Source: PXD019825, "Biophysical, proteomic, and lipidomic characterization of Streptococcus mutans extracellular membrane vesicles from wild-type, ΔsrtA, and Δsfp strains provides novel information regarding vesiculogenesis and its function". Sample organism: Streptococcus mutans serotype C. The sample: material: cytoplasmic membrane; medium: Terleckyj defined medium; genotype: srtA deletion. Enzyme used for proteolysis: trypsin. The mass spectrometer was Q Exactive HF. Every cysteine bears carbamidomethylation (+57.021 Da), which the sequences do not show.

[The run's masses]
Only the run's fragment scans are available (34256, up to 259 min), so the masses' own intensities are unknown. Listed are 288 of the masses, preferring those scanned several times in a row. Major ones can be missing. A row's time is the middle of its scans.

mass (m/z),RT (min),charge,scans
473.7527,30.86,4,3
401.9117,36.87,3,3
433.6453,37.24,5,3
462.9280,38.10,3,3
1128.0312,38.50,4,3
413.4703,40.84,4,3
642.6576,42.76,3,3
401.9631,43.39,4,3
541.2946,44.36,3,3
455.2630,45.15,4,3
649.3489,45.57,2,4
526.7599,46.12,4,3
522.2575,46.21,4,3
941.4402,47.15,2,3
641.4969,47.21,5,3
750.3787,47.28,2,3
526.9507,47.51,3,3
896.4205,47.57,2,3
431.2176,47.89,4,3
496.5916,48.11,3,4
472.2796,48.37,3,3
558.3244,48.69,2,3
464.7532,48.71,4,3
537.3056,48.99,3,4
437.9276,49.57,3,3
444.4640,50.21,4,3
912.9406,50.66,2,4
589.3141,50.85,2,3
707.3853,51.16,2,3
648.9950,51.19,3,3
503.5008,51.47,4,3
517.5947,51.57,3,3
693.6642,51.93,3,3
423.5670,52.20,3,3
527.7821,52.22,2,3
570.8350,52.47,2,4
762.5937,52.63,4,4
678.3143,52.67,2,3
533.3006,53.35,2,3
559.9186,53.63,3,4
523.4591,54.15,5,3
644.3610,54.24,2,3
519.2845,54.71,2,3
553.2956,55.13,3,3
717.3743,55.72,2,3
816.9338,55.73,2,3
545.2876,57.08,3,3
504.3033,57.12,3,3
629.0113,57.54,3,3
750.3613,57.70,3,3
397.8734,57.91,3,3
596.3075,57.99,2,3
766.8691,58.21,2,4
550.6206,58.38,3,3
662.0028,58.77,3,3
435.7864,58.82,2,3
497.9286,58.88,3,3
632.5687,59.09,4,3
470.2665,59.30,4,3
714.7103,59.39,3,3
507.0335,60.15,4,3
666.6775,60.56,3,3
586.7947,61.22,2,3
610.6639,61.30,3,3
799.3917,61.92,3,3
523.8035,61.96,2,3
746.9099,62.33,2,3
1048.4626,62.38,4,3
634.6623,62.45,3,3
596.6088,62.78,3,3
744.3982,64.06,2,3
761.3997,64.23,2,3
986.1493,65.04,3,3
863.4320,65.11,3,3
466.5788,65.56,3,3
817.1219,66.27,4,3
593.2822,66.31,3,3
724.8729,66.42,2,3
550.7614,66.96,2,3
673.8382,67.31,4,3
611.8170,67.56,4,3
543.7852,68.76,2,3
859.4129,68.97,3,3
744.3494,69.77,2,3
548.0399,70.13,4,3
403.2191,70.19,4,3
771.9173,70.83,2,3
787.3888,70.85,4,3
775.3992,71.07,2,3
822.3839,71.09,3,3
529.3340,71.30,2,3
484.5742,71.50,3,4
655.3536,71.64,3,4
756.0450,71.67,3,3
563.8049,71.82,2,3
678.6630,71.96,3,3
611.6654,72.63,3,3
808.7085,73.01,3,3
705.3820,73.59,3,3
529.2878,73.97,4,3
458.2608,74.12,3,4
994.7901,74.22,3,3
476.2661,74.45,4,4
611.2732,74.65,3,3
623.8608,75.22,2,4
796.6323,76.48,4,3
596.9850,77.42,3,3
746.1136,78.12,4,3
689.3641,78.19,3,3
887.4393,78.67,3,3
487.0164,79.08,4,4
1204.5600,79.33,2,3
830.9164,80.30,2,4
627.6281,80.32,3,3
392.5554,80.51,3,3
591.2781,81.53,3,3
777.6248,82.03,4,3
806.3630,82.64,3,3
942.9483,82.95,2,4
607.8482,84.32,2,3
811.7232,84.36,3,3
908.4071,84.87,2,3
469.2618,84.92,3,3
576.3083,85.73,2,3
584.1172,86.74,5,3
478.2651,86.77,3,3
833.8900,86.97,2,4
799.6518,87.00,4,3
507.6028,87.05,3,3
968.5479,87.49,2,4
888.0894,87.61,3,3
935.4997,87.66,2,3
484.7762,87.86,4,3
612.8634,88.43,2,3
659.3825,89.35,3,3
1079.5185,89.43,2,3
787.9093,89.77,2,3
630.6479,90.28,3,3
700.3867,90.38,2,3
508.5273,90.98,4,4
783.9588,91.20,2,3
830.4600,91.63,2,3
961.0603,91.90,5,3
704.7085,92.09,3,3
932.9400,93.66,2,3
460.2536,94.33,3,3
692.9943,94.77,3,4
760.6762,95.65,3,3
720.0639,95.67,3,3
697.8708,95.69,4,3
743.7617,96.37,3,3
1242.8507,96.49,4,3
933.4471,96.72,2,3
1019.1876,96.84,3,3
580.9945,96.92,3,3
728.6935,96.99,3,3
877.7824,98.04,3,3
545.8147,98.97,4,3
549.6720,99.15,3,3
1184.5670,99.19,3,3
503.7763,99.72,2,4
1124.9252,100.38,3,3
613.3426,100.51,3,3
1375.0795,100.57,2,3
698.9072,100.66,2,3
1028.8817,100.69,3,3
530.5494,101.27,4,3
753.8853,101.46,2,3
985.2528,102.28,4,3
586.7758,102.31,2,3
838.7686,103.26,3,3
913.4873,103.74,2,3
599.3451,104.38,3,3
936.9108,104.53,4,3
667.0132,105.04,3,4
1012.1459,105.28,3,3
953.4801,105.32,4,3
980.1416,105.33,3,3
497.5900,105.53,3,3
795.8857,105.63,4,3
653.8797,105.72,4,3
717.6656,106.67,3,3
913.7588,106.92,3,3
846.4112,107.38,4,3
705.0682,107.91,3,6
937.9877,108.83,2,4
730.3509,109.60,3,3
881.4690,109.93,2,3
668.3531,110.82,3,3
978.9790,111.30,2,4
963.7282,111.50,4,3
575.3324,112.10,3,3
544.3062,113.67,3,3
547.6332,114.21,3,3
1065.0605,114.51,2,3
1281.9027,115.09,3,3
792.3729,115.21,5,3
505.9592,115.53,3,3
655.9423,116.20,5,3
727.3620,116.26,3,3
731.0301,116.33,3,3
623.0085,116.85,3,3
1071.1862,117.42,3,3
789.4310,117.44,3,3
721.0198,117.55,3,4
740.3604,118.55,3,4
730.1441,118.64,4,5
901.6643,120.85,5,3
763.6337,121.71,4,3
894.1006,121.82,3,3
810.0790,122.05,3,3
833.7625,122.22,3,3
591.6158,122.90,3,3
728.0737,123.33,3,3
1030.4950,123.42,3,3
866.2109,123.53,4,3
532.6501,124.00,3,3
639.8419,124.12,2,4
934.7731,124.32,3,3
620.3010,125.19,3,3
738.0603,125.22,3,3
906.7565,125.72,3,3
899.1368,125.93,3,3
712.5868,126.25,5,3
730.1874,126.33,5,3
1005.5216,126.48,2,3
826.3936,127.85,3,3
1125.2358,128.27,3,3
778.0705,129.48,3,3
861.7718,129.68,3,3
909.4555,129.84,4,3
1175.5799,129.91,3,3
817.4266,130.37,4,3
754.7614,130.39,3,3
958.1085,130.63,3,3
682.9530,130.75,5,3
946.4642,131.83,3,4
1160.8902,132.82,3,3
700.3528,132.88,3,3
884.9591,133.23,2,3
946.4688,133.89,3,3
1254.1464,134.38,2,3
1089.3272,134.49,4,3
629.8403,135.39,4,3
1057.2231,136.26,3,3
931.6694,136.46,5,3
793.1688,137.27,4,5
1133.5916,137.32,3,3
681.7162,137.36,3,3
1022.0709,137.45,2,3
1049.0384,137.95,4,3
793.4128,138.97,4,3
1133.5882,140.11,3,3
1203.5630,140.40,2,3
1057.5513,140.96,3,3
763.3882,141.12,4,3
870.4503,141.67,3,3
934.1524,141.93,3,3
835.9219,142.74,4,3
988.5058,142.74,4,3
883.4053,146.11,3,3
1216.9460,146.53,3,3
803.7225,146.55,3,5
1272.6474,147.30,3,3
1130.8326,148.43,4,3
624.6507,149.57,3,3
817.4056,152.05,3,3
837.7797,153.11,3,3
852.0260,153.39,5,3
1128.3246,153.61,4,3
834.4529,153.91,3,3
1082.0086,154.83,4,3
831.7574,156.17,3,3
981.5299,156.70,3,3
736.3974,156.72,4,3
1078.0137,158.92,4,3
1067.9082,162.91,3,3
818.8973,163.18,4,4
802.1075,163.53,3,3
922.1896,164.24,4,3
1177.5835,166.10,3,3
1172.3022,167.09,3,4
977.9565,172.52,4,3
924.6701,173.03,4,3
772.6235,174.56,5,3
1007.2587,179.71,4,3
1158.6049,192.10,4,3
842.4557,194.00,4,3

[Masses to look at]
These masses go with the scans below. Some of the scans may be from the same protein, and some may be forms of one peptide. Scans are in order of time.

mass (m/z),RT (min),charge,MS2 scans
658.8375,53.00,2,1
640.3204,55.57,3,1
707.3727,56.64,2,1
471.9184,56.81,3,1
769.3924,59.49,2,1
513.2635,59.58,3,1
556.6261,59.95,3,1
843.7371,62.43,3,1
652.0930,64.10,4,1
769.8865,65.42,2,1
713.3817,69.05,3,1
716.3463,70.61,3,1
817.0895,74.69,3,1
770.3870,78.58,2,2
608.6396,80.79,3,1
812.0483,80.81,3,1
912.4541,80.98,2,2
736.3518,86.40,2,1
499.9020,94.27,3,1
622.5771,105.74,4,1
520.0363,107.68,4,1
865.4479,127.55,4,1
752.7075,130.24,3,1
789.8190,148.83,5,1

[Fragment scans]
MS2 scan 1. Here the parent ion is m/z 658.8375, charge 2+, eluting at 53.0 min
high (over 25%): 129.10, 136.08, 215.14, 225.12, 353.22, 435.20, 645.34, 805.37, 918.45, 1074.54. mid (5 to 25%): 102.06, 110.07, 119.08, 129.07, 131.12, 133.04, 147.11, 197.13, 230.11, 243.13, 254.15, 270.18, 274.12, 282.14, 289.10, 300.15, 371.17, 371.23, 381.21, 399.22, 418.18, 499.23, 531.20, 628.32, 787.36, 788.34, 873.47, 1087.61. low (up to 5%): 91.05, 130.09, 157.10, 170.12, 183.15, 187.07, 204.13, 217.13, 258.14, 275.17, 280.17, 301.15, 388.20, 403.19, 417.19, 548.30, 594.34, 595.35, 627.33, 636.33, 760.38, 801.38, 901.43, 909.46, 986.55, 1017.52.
Ion assignments: 645.34 -> y(5); 215.14 -> a(2); 805.37 -> y(6); 918.45 -> y(7); 435.20 -> y(3); 129.10 -> y(1)-H2O; 1074.54 -> y(9); 225.12 -> b(2)-H2O; 371.17 -> internal-ICP; 300.15 -> b(3); 381.21 -> b(4)-H2O; 282.14 -> b(3)-H2O; 243.13 -> b(2); 788.34 -> y(6)-NH3; 274.12 -> internal-IC; 399.22 -> b(4); 371.23 -> a(4); 289.10 -> internal-CQ; 102.06 -> a(1); 628.32 -> y(5)-NH3; 499.23 -> internal-PICQ; 270.18 -> internal-IGV; 147.11 -> y(1); 418.18 -> y(3)-NH3; 133.04 -> imm. C(cam); 258.14 -> y(2)-NH3; 403.19 -> y(6)++; 1017.52 -> y(8); 275.17 -> y(2); 130.09 -> y(1)-NH3; 157.10 -> internal-GV; 417.19 -> y(3)-H2O; 901.43 -> y(7)-NH3
Best candidate: EIGVICPICQK (0.99)

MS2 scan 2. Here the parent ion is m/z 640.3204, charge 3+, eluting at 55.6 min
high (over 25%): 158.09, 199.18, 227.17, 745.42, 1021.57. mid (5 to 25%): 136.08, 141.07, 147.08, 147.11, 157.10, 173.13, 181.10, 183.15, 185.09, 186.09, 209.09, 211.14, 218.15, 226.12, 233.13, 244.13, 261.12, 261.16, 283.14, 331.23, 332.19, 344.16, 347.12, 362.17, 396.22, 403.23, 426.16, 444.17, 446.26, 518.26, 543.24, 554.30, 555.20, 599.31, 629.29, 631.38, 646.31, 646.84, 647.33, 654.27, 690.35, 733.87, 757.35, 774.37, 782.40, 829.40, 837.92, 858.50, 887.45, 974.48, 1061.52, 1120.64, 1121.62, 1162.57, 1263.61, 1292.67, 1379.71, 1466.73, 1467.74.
Ion assignments: 158.09 -> a(2); 774.37 -> y(7); 757.35 -> y(7)-NH3; 186.09 -> b(2); 646.31 -> y(6); 147.11 -> y(1); 136.08 -> imm. Y; 261.16 -> y(2); 518.26 -> y(5); 283.14 -> b(3); 403.23 -> y(4); 344.16 -> internal-PYT-H2O; 1061.52 -> y(10); 332.19 -> y(3); 629.29 -> y(6)-NH3; 362.17 -> internal-PYT; 887.45 -> y(8); 974.48 -> y(9); 1162.57 -> y(11); 1263.61 -> y(12); 244.13 -> y(2)-NH3; 396.22 -> b(4)
Best candidate: NAPLPYTTSSLQQDAANK (0.99)

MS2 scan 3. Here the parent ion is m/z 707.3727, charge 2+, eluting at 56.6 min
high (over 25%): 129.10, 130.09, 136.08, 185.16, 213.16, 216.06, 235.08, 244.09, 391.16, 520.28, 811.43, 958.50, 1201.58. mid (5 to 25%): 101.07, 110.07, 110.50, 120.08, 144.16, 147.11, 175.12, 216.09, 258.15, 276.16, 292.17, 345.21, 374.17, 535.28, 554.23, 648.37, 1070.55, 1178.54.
Ion assignments: 185.16 -> a(2); 520.28 -> y(4); 129.10 -> y(1)-H2O; 136.08 -> imm. Y; 213.16 -> b(2); 1201.58 -> y(9); 958.50 -> y(7); 391.16 -> internal-DQF; 244.09 -> internal-DQ; 811.43 -> y(6); 130.09 -> y(1)-NH3; 147.11 -> y(1); 648.37 -> y(5); 258.15 -> y(2)-H2O; 120.08 -> imm. F; 535.28 -> y(8)-NH3++; 374.17 -> internal-PFE; 292.17 -> internal-YK; 101.07 -> imm. Q; 554.23 -> internal-DQFY; 276.16 -> y(2)
Best candidate: VIDQFYKPFEK (0.99)

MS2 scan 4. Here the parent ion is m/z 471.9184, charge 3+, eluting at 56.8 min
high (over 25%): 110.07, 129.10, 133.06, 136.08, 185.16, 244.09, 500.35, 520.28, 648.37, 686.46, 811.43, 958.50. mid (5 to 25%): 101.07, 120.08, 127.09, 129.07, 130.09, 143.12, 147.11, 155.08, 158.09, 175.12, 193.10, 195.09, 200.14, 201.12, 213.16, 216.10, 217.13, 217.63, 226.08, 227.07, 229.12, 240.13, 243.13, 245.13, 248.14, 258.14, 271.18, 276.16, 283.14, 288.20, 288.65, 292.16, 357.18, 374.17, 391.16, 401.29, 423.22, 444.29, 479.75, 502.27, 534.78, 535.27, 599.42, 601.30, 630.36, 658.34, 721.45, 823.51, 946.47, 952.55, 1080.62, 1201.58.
The same neutral mass as scan 3, at another charge and at about the same time. The peaks in common include scan 3's b(2), y(1), y(2), y(4), y(5), y(6), y(7) and y(9).
Ion assignments: 520.28 -> y(4); 185.16 -> a(2); 244.09 -> internal-DQ; 129.10 -> y(1)-H2O; 958.50 -> y(7); 136.08 -> imm. Y; 811.43 -> y(6); 648.37 -> y(5); 147.11 -> y(1); 535.27 -> y(8)-NH3++; 120.08 -> imm. F; 130.09 -> y(1)-NH3; 601.30 -> y(9)++; 374.17 -> internal-PFE; 391.16 -> internal-DQF; 534.78 -> y(8)-H2O++; 101.07 -> imm. Q; 258.14 -> y(2)-H2O; 502.27 -> y(4)-H2O; 357.18 -> internal-IDQ; 276.16 -> y(2); 213.16 -> b(2); 423.22 -> y(3); 229.12 -> internal-ID; 479.75 -> y(7)++; 245.13 -> internal-PF; 292.16 -> internal-YK; 201.12 -> internal-ID-CO; 1201.58 -> y(9); 630.36 -> y(5)-H2O; 217.13 -> internal-PF-CO; 216.10 -> internal-DQ-CO
Best candidate: VIDQFYKPFEK (0.99)

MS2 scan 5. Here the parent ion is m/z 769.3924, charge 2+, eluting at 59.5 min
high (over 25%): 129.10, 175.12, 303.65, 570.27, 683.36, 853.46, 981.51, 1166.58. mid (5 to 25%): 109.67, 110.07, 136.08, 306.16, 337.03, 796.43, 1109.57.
Ion assignments: 853.46 -> y(7); 981.51 -> y(8); 570.27 -> y(4); 683.36 -> y(5); 175.12 -> y(1); 1166.58 -> y(10); 136.08 -> imm. Y; 1109.57 -> y(9); 796.43 -> y(6); 306.16 -> y(2)
Best candidate: LGSNGQQGLITYMR (0.99)

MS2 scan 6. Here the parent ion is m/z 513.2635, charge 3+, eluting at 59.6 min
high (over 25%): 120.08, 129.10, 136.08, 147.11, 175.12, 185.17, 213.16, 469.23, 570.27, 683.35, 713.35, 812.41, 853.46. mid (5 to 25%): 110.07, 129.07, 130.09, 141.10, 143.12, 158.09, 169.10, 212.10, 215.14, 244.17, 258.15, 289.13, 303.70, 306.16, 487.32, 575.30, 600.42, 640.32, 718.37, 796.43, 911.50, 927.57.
Same neutral mass as scan 5, at another charge and at about the same time. Recurring here: that scan's y(1), y(2), y(4), y(5) and y(7).
Ion assignments: 570.27 -> y(4); 683.35 -> y(5); 136.08 -> imm. Y; 175.12 -> y(1); 469.23 -> y(3); 853.46 -> y(7); 143.12 -> a(2); 306.16 -> y(2); 289.13 -> y(2)-NH3; 215.14 -> internal-IT; 258.15 -> b(3); 158.09 -> y(1)-NH3
Best candidate: LGSNGQQGLITYMR (0.99)

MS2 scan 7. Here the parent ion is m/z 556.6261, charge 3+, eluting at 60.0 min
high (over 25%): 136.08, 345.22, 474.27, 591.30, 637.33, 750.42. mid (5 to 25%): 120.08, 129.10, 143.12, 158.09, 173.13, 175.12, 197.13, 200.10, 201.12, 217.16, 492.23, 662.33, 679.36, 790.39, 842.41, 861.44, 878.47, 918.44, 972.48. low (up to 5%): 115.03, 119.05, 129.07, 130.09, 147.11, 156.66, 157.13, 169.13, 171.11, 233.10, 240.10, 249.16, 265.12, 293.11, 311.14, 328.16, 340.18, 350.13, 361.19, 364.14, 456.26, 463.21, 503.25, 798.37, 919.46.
Ion assignments: 637.33 -> y(5); 750.42 -> y(6); 136.08 -> imm. Y; 345.22 -> y(3); 591.30 -> b(5); 474.27 -> y(4); 175.12 -> y(1); 878.47 -> y(7); 662.33 -> b(6); 200.10 -> internal-AQ; 790.39 -> b(7); 492.23 -> b(4); 861.44 -> y(7)-NH3; 918.44 -> b(8); 143.12 -> internal-VA-CO; 158.09 -> y(1)-NH3; 233.10 -> internal-TM; 350.13 -> internal-YEG; 171.11 -> internal-VA; 328.16 -> internal-AQQ; 364.14 -> internal-TMM; 456.26 -> y(4)-H2O; 293.11 -> internal-YE; 265.12 -> internal-YE-CO; 361.19 -> b(3)
Best candidate: KTMMVAQQLYEGIR (0.99)

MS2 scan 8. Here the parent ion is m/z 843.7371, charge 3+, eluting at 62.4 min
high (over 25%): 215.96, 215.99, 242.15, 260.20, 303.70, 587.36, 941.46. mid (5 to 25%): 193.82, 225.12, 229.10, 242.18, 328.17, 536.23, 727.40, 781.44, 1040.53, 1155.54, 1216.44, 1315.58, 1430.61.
Ion assignments: 242.15 -> b(2); 587.36 -> y(5); 941.46 -> y(8); 260.20 -> y(2); 328.17 -> internal-PMV; 781.44 -> y(7); 1155.54 -> y(10); 1430.61 -> y(12); 242.18 -> y(2)-H2O; 1040.53 -> y(9); 727.40 -> b(6); 1315.58 -> y(11); 229.10 -> internal-PM; 225.12 -> b(2)-NH3
Best candidate: IQIKDEPAGFDCDVCGHPMVIK (0.90)

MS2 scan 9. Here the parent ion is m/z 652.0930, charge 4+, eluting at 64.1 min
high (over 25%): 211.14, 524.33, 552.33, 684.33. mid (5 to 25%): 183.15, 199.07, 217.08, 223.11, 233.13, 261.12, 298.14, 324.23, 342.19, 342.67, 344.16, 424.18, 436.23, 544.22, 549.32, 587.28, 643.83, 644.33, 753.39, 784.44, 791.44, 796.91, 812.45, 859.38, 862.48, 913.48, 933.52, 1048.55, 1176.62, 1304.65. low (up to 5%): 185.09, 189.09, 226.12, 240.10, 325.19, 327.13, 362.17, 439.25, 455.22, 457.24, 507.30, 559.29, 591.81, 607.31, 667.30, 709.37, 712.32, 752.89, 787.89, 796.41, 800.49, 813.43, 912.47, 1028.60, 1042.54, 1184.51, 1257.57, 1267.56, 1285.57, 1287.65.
Ion assignments: 552.33 -> b(5); 211.14 -> internal-PL; 524.33 -> a(5); 183.15 -> internal-PL-CO; 342.19 -> b(3); 1176.62 -> y(10); 1048.55 -> y(9); 436.23 -> y(3); 233.13 -> internal-PY-CO; 933.52 -> y(8); 812.45 -> b(7); 1304.65 -> y(11); 862.48 -> y(7); 784.44 -> a(7); 644.33 -> y(11)-NH3++; 791.44 -> y(6); 549.32 -> y(4); 344.16 -> internal-PYT-H2O; 913.48 -> b(8); 261.12 -> internal-PY; 643.83 -> y(11)-H2O++; 796.41 -> y(14)++; 189.09 -> internal-TS; 1287.65 -> y(11)-NH3; 325.19 -> b(6)++; 362.17 -> internal-PYT; 752.89 -> y(13)++; 787.89 -> y(14)-NH3++; 709.37 -> y(12)++; 439.25 -> b(4); 457.24 -> b(8)++
Best candidate: RNAPLPYTTSSLQQDAANKINFR (0.99)

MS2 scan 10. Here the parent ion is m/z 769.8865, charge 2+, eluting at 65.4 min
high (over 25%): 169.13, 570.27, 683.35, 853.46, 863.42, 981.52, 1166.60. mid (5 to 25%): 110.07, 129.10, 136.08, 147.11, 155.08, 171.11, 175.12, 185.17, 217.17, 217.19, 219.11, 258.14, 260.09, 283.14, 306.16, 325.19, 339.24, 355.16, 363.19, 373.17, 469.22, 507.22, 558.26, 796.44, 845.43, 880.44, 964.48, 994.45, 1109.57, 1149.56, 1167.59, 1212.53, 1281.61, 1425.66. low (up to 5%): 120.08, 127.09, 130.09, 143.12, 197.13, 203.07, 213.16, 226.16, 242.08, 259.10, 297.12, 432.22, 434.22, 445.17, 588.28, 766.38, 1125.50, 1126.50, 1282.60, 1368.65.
Compared with scan 5, the neutral mass is about 0.99 Da heavier. The peaks in common include scan 5's y(2), y(4), y(5), y(6), y(7), y(8), y(9) and y(10).
Ion assignments: 853.46 -> y(7); 981.52 -> y(8); 570.27 -> y(4); 683.35 -> y(5); 1166.60 -> y(10); 171.11 -> b(2); 175.12 -> y(1); 469.22 -> y(3); 796.44 -> y(6); 964.48 -> y(8)-NH3; 258.14 -> b(3); 373.17 -> b(4); 1109.57 -> y(9); 1281.61 -> y(11); 306.16 -> y(2); 136.08 -> imm. Y; 1425.66 -> y(13); 355.16 -> b(4)-H2O; 558.26 -> b(6); 260.09 -> internal-GSN(+0.98); 1149.56 -> y(10)-NH3; 143.12 -> a(2); 1368.65 -> y(12); 242.08 -> internal-GSN(+0.98)-H2O; 203.07 -> internal-SN(+0.98)
Best candidate: LGSN(+0.98)GQQGLITYMR (0.99)

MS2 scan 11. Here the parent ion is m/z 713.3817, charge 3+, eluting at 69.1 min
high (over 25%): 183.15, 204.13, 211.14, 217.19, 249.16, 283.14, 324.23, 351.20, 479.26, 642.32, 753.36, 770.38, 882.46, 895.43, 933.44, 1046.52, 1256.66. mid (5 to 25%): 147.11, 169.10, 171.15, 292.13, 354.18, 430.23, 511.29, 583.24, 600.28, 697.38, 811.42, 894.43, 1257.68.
Ion assignments: 933.44 -> y(8); 642.32 -> y(6); 1046.52 -> y(9); 1256.66 -> y(11); 283.14 -> internal-PAN; 211.14 -> b(2)-NH3; 882.46 -> b(9); 351.20 -> y(3); 479.26 -> y(5); 753.36 -> y(7)-NH3; 770.38 -> y(7); 204.13 -> y(2); 324.23 -> internal-PIL; 430.23 -> internal-KEAT; 697.38 -> b(7); 354.18 -> internal-PANA; 292.13 -> internal-YQ; 811.42 -> b(8); 511.29 -> b(5)-H2O; 169.10 -> internal-PA; 147.11 -> y(1)
Best candidate: VKEATPANAPILYQYGAFGK (0.99)

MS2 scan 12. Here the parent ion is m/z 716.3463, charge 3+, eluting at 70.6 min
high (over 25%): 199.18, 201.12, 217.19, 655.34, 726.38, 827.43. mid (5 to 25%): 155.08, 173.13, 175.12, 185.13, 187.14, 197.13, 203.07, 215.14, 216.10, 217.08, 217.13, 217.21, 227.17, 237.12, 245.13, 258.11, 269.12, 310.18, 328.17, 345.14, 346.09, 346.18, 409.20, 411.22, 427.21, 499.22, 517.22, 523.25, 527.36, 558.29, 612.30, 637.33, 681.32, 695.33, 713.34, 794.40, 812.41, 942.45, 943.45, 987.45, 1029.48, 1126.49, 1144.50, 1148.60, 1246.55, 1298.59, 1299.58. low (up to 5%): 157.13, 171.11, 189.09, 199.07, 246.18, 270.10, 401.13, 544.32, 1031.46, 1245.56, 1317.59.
Ion assignments: no ion series assigned
Best candidate: none found

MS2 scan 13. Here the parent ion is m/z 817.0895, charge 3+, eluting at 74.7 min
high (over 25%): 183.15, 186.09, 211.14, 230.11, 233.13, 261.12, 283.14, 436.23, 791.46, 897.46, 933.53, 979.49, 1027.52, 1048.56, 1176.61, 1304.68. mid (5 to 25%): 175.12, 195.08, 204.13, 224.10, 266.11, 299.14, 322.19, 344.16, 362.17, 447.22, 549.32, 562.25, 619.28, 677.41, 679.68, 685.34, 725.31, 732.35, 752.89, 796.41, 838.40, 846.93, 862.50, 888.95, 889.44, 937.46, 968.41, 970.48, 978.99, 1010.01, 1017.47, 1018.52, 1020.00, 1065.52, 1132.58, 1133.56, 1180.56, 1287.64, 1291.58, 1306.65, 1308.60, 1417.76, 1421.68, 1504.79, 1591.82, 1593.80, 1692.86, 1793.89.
Compared with scan 9, the neutral mass is about 156.10 Da lighter. Shared peaks include that scan's y(6), y(7), y(8), y(9), y(10), y(11), y(13)++ and y(14)++. Shifted by that mass: scan 9's b(3) to 186.09 (b(2) here).
Ion assignments: 1027.52 -> y(18)++; 183.15 -> internal-PL-CO; 283.14 -> b(3); 233.13 -> internal-PY-CO; 897.46 -> y(16)++; 933.53 -> y(8); 211.14 -> internal-PL; 1304.68 -> y(11); 1176.61 -> y(10); 1048.56 -> y(9); 261.12 -> internal-PY; 979.49 -> y(17)++ isotope; 436.23 -> y(3); 186.09 -> b(2); 791.46 -> y(6); 1504.79 -> y(13); 549.32 -> y(4); 362.17 -> internal-PYT; 978.99 -> y(17)++; 846.93 -> y(15)++; 1591.82 -> y(14); 862.50 -> y(7); 1417.76 -> y(12); 796.41 -> y(14)++; 1018.52 -> y(18)-H2O++; 175.12 -> y(1); 889.44 -> y(16)-NH3++ isotope; 266.11 -> b(3)-NH3; 1692.86 -> y(15); 677.41 -> y(5); 1287.64 -> y(11)-NH3; 344.16 -> internal-PYT-H2O; 888.95 -> y(16)-NH3++; 1132.58 -> y(20)++; 322.19 -> y(2); 752.89 -> y(13)++; 970.48 -> y(17)-NH3++
Best candidate: NAPLPYTTSSLQQDAANKINFR (0.99)

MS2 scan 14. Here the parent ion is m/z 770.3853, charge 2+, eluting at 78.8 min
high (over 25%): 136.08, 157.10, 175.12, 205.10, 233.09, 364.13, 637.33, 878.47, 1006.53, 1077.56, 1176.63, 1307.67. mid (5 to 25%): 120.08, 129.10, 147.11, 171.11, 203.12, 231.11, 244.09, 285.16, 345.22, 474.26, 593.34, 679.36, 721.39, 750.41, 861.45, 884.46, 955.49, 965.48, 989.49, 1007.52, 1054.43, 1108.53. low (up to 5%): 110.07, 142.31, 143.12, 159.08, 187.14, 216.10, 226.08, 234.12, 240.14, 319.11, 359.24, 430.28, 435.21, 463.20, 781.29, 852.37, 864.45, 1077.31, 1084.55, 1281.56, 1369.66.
Relative to scan 7, the neutral mass is about 128.10 Da lighter. Shared peaks include scan 7's y(1), y(3), y(4), y(5), y(6) and y(7). Shifted by that mass: scan 7's b(3) to 233.09 (b(2) here), b(4) to 364.13 (b(3) here), b(5) to 463.20 (b(4) here).
Ion assignments: 1077.56 -> y(9); 233.09 -> b(2); 205.10 -> a(2); 1176.63 -> y(10); 1006.53 -> y(8); 364.13 -> b(3); 136.08 -> imm. Y; 175.12 -> y(1); 878.47 -> y(7); 1307.67 -> y(11); 637.33 -> y(5); 203.12 -> internal-MV-CO; 345.22 -> y(3); 750.41 -> y(6); 171.11 -> internal-VA; 231.11 -> internal-MV; 474.26 -> y(4); 989.49 -> y(8)-NH3; 861.45 -> y(7)-NH3; 463.20 -> b(4); 143.12 -> internal-VA-CO
Best candidate: TMMVAQQLYEGIR (0.99)

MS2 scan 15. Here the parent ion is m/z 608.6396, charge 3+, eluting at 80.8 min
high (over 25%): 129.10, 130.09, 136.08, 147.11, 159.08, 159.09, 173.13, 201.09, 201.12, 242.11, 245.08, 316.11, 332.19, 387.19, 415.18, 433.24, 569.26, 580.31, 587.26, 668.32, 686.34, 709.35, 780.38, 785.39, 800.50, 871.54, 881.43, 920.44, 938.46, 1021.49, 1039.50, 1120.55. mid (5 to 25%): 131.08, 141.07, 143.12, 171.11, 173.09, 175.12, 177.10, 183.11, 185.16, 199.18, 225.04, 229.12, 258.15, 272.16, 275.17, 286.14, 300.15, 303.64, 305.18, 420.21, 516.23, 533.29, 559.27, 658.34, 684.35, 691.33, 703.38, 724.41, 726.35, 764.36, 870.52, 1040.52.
Ion assignments: 129.10 -> y(1)-H2O; 709.35 -> y(6); 938.46 -> y(9); 159.08 -> b(2); 580.31 -> y(5); 780.38 -> y(7); 1039.50 -> y(10); 1021.49 -> y(10)-H2O; 316.11 -> internal-DEA; 686.34 -> b(7); 201.12 -> internal-VT; 332.19 -> y(3); 587.26 -> b(6); 147.11 -> y(1); 920.44 -> y(9)-H2O; 433.24 -> y(4); 245.08 -> internal-DE; 1120.55 -> y(11)-H2O; 387.19 -> b(4); 130.09 -> y(1)-NH3; 881.43 -> y(8); 785.39 -> b(8); 173.13 -> internal-VT-CO; 668.32 -> b(7)-H2O; 415.18 -> internal-GLDE; 569.26 -> b(6)-H2O; 201.09 -> internal-EA; 143.12 -> internal-GL-CO; 258.15 -> y(2)-NH3; 131.08 -> a(2); 300.15 -> internal-EAV; 691.33 -> y(6)-H2O; 173.09 -> internal-TA; 286.14 -> internal-GLD; 229.12 -> internal-LD; 516.23 -> b(5); 272.16 -> b(3); 275.17 -> y(2); 658.34 -> a(7); 183.11 -> internal-VT-H2O; 171.11 -> internal-GL; 141.07 -> b(2)-H2O
Best candidate: TGLDEAVVTGTAEFTGQK (0.99)

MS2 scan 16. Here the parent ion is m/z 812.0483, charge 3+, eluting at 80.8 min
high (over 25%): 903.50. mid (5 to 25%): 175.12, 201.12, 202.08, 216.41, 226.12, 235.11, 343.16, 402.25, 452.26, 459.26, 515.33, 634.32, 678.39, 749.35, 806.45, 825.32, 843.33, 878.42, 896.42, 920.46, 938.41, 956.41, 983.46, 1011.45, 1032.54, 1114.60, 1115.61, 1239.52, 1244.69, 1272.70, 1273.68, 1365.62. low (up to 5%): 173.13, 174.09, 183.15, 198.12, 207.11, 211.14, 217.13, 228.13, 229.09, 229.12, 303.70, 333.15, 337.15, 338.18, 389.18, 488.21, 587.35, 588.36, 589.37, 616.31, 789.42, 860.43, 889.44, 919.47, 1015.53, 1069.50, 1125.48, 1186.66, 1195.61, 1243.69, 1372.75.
Ion assignments: 903.50 -> y(7); 678.39 -> y(5); 1032.54 -> y(8); 452.26 -> y(7)++; 1239.52 -> b(11); 749.35 -> b(7); 226.12 -> internal-PQ; 515.33 -> y(4); 1011.45 -> b(9); 806.45 -> y(6); 402.25 -> y(3); 175.12 -> y(1); 896.42 -> b(8); 201.12 -> internal-SI; 634.32 -> b(6); 228.13 -> internal-IN; 1125.48 -> b(10); 1195.61 -> y(9); 229.09 -> internal-NN; 389.18 -> internal-PQY; 198.12 -> b(2)-H2O; 229.12 -> internal-ID; 789.42 -> y(6)-NH3; 616.31 -> b(6)-H2O; 173.13 -> internal-SI-CO; 1015.53 -> y(8)-NH3
Best candidate: KSSMSIDFDNNYEPQYINIR (0.99)

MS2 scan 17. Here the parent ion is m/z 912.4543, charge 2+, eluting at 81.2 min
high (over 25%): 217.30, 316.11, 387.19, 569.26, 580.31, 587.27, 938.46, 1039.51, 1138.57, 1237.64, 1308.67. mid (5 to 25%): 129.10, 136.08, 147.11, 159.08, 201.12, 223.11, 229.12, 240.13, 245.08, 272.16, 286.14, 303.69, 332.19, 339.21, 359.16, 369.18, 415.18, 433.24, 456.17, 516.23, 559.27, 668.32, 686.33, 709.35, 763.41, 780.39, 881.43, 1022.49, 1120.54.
Same neutral mass as scan 15, in a different charge state and at about the same time. Recurring here: scan 15's y(3), y(4), y(5), y(6), y(7), y(8), y(9) and y(10).
Ion assignments: 1138.57 -> y(11); 1039.51 -> y(10); 938.46 -> y(9); 1237.64 -> y(12); 387.19 -> b(4); 580.31 -> y(5); 569.26 -> b(6)-H2O; 316.11 -> internal-DEA; 587.27 -> b(6); 1308.67 -> y(13); 433.24 -> y(4); 780.39 -> y(7); 245.08 -> internal-DE; 686.33 -> b(7); 332.19 -> y(3); 881.43 -> y(8); 129.10 -> y(1)-H2O; 415.18 -> internal-GLDE; 369.18 -> b(4)-H2O; 516.23 -> b(5); 286.14 -> internal-GLD; 147.11 -> y(1); 668.32 -> b(7)-H2O; 709.35 -> y(6); 272.16 -> b(3); 159.08 -> b(2); 359.16 -> internal-GTAE; 229.12 -> internal-LD; 559.27 -> a(6); 201.12 -> internal-VT
Best candidate: TGLDEAVVTGTAEFTGQK (0.99)

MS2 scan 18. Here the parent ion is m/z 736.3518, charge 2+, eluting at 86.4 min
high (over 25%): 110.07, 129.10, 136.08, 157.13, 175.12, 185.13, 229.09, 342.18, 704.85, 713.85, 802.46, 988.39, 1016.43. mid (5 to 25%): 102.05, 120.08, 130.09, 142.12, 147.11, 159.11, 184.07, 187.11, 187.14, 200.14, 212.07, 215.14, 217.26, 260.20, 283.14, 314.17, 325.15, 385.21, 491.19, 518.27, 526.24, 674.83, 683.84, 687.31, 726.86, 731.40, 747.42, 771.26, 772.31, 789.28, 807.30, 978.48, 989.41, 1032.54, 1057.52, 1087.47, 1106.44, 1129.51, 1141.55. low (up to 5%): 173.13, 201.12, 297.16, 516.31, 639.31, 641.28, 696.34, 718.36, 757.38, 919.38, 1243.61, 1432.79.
Ion assignments: 229.09 -> b(2); 342.18 -> b(3); 1016.43 -> y(8); 136.08 -> imm. Y; 129.10 -> y(1)-H2O; 147.11 -> y(1); 212.07 -> b(2)-NH3; 120.08 -> imm. F; 1129.51 -> y(9); 491.19 -> internal-PFMD; 526.24 -> y(4); 130.09 -> y(1)-NH3; 772.31 -> y(6); 325.15 -> b(3)-NH3; 102.05 -> imm. E; 641.28 -> y(5); 919.38 -> y(7)
Best candidate: NNIIPFMDSYEK picked at isotope +1 (0.90)

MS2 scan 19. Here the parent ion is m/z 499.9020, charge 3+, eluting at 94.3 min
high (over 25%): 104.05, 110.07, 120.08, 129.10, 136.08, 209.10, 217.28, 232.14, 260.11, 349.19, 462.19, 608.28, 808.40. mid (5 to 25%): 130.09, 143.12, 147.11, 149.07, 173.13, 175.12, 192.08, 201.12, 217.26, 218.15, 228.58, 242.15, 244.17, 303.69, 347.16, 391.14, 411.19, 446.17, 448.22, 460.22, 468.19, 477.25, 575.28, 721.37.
Ion assignments: 104.05 -> imm. M; 260.11 -> b(2); 608.28 -> y(5); 129.10 -> y(1)-H2O; 349.19 -> y(3); 808.40 -> y(7); 147.11 -> y(1); 201.12 -> y(2)-NH3; 477.25 -> y(4); 218.15 -> y(2); 460.22 -> y(4)-NH3; 391.14 -> internal-MQM; 721.37 -> y(6); 446.17 -> b(4); 130.09 -> y(1)-NH3
Best candidate: MQEGIMSLMQMAK (0.99)

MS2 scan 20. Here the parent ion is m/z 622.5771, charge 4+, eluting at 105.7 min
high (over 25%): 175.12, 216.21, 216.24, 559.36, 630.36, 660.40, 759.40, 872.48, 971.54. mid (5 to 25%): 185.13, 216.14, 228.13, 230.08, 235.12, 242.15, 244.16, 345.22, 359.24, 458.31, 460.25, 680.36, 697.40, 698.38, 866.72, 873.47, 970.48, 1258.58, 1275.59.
Ion assignments: 759.40 -> y(7); 630.36 -> y(6); 872.48 -> y(8); 175.12 -> y(1); 971.54 -> y(9); 345.22 -> y(3); 460.25 -> y(4); 230.08 -> internal-ND; 242.15 -> internal-IQ; 697.40 -> b(6); 228.13 -> internal-IN; 680.36 -> b(6)-NH3; 1275.59 -> b(11); 1258.58 -> b(11)-NH3; 185.13 -> internal-AI
Best candidate: KININNYNDDAIQVLEGLDAVR (0.90)

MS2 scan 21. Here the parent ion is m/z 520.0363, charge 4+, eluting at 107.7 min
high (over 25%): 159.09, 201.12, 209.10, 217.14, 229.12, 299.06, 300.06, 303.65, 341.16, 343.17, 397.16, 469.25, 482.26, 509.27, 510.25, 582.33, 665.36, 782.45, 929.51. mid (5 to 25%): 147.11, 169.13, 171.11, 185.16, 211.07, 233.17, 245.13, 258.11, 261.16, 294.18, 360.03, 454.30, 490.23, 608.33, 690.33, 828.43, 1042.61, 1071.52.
Ion assignments: 510.25 -> b(5); 929.51 -> y(9); 469.25 -> y(5); 782.45 -> y(8); 482.26 -> a(5); 209.10 -> b(2); 582.33 -> y(6); 397.16 -> b(4); 147.11 -> y(1); 1042.61 -> y(10); 690.33 -> b(7)-H2O; 261.16 -> y(3)
Best candidate: HAMGIPTVEVIFTVLHAGGK (0.99)

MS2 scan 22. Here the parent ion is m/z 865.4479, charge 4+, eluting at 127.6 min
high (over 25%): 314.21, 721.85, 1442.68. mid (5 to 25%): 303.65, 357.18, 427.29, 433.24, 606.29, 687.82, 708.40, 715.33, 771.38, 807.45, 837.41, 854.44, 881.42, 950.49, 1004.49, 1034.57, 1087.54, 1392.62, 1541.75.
Ion assignments: 1442.68 -> y(12); 721.85 -> y(12)++; 314.21 -> internal-LSI; 771.38 -> y(13)++; 837.41 -> y(7); 357.18 -> b(3); 1392.62 -> b(13); 1541.75 -> y(13); 950.49 -> y(8); 1087.54 -> y(9); 687.82 -> b(13)-H2O++; 606.29 -> internal-PEEHL; 427.29 -> internal-LSIL; 433.24 -> y(4)
Best candidate: NLEGSDYREGLSAVLSILVPEEHLQFEGQTK (0.90)

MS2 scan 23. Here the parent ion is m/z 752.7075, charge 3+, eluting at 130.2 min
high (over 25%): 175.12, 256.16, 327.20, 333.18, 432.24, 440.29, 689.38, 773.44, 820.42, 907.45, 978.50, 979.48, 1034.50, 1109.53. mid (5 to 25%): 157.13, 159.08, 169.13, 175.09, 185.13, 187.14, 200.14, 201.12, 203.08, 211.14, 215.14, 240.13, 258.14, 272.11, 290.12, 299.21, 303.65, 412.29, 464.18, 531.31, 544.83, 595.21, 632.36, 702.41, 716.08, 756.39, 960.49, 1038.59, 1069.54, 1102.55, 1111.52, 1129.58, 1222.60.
Ion assignments: 689.38 -> y(7); 256.16 -> b(3); 1109.53 -> y(11); 907.45 -> y(9); 327.20 -> b(4); 978.50 -> y(10); 1034.50 -> b(10); 432.24 -> y(4); 333.18 -> y(3); 820.42 -> y(8); 440.29 -> b(5); 1222.60 -> y(12); 299.21 -> a(4); 157.13 -> internal-AL-CO; 464.18 -> internal-DSNF; 531.31 -> y(5); 258.14 -> y(2)-H2O; 203.08 -> internal-MA; 272.11 -> internal-MAS-H2O; 175.09 -> internal-MA-CO; 185.13 -> internal-AL; 1129.58 -> b(11)-H2O; 960.49 -> y(10)-H2O; 159.08 -> internal-AS; 632.36 -> y(6); 201.12 -> internal-TV; 290.12 -> internal-MAS
Best candidate: AALAIMDSNFIMASMGTVVGEK (0.99)

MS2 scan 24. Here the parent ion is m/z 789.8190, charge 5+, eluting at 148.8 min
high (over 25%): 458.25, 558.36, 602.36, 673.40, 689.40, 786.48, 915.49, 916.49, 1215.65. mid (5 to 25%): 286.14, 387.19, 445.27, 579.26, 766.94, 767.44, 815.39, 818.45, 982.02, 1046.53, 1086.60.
Ion assignments: 673.40 -> y(6); 602.36 -> y(5); 786.48 -> y(7); 1215.65 -> y(11); 767.44 -> b(15)++ isotope; 1086.60 -> y(10); 766.94 -> b(15)++
Best candidate: DKLGSPLARPIVDGLVSDQLTYFLMENGELASNLIR (0.60)
Likely co-fragmented peptide: AVDTLGEEAAAVFDAHLMVLADPEMIGQIK (4+), giving 286.14 -> b(3); 387.19 -> b(4); 558.36 -> y(5); 689.40 -> y(6); 818.45 -> y(7)

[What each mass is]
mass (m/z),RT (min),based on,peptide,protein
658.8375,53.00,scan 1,EIGVICPICQK,topA
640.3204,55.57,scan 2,NAPLPYTTSSLQQDAANK,topA
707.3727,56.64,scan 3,VIDQFYKPFEK,topA
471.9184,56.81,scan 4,VIDQFYKPFEK,topA
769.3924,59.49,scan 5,LGSNGQQGLITYMR,topA
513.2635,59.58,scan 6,LGSNGQQGLITYMR,topA
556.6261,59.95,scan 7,KTMMVAQQLYEGIR,topA
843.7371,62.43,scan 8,IQIKDEPAGFDCDVCGHPMVIK,topA
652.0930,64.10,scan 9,RNAPLPYTTSSLQQDAANKINFR,topA
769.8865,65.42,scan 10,LGSN(+0.98)GQQGLITYMR,topA
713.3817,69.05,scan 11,VKEATPANAPILYQYGAFGK,nrdD
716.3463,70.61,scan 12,unlabelled,-
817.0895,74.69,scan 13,NAPLPYTTSSLQQDAANKINFR,topA
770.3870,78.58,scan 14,TMMVAQQLYEGIR,topA
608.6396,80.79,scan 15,TGLDEAVVTGTAEFTGQK,accD
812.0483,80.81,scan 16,KSSMSIDFDNNYEPQYINIR,topA
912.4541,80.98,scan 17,TGLDEAVVTGTAEFTGQK,accD
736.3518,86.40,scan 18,NNIIPFMDSYEK picked at isotope +1,-
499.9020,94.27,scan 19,MQEGIMSLMQMAK,accD
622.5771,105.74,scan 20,KININNYNDDAIQVLEGLDAVR,parE
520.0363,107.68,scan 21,HAMGIPTVEVIFTVLHAGGK,parE
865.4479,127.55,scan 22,NLEGSDYREGLSAVLSILVPEEHLQFEGQTK,parE
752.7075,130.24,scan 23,AALAIMDSNFIMASMGTVVGEK,accD
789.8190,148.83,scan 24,DKLGSPLARPIVDGLVSDQLTYFLMENGELASNLIR (uncertain),"parE, if the peptide is right"

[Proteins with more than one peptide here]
- Scans 1, 2, 3, 4, 5, 6, 7, 8, 9, 10, 13, 14 and 16: 10 peptides of DNA topoisomerase 1 (topA, Q8DUD3). These scans cover residues 57-76, 266-288, 291-318, 557-567, 579-600 and 625-635 of its 705 residues.
- Scans 15, 17, 19 and 23: 3 peptides of Acetyl-coenzyme A carboxylase carboxyl transferase subunit beta (accD, A0AAX1K383). These scans cover residues 109-148 and 174-186 of its 288 residues.
- Scans 20, 21 and 22: 3 peptides of DNA topoisomerase 4 subunit B (parE, A0AAX1K4A9). These scans cover residues 5-26, 88-107 and 316-346 of its 649 residues. Scan 24 may belong here too.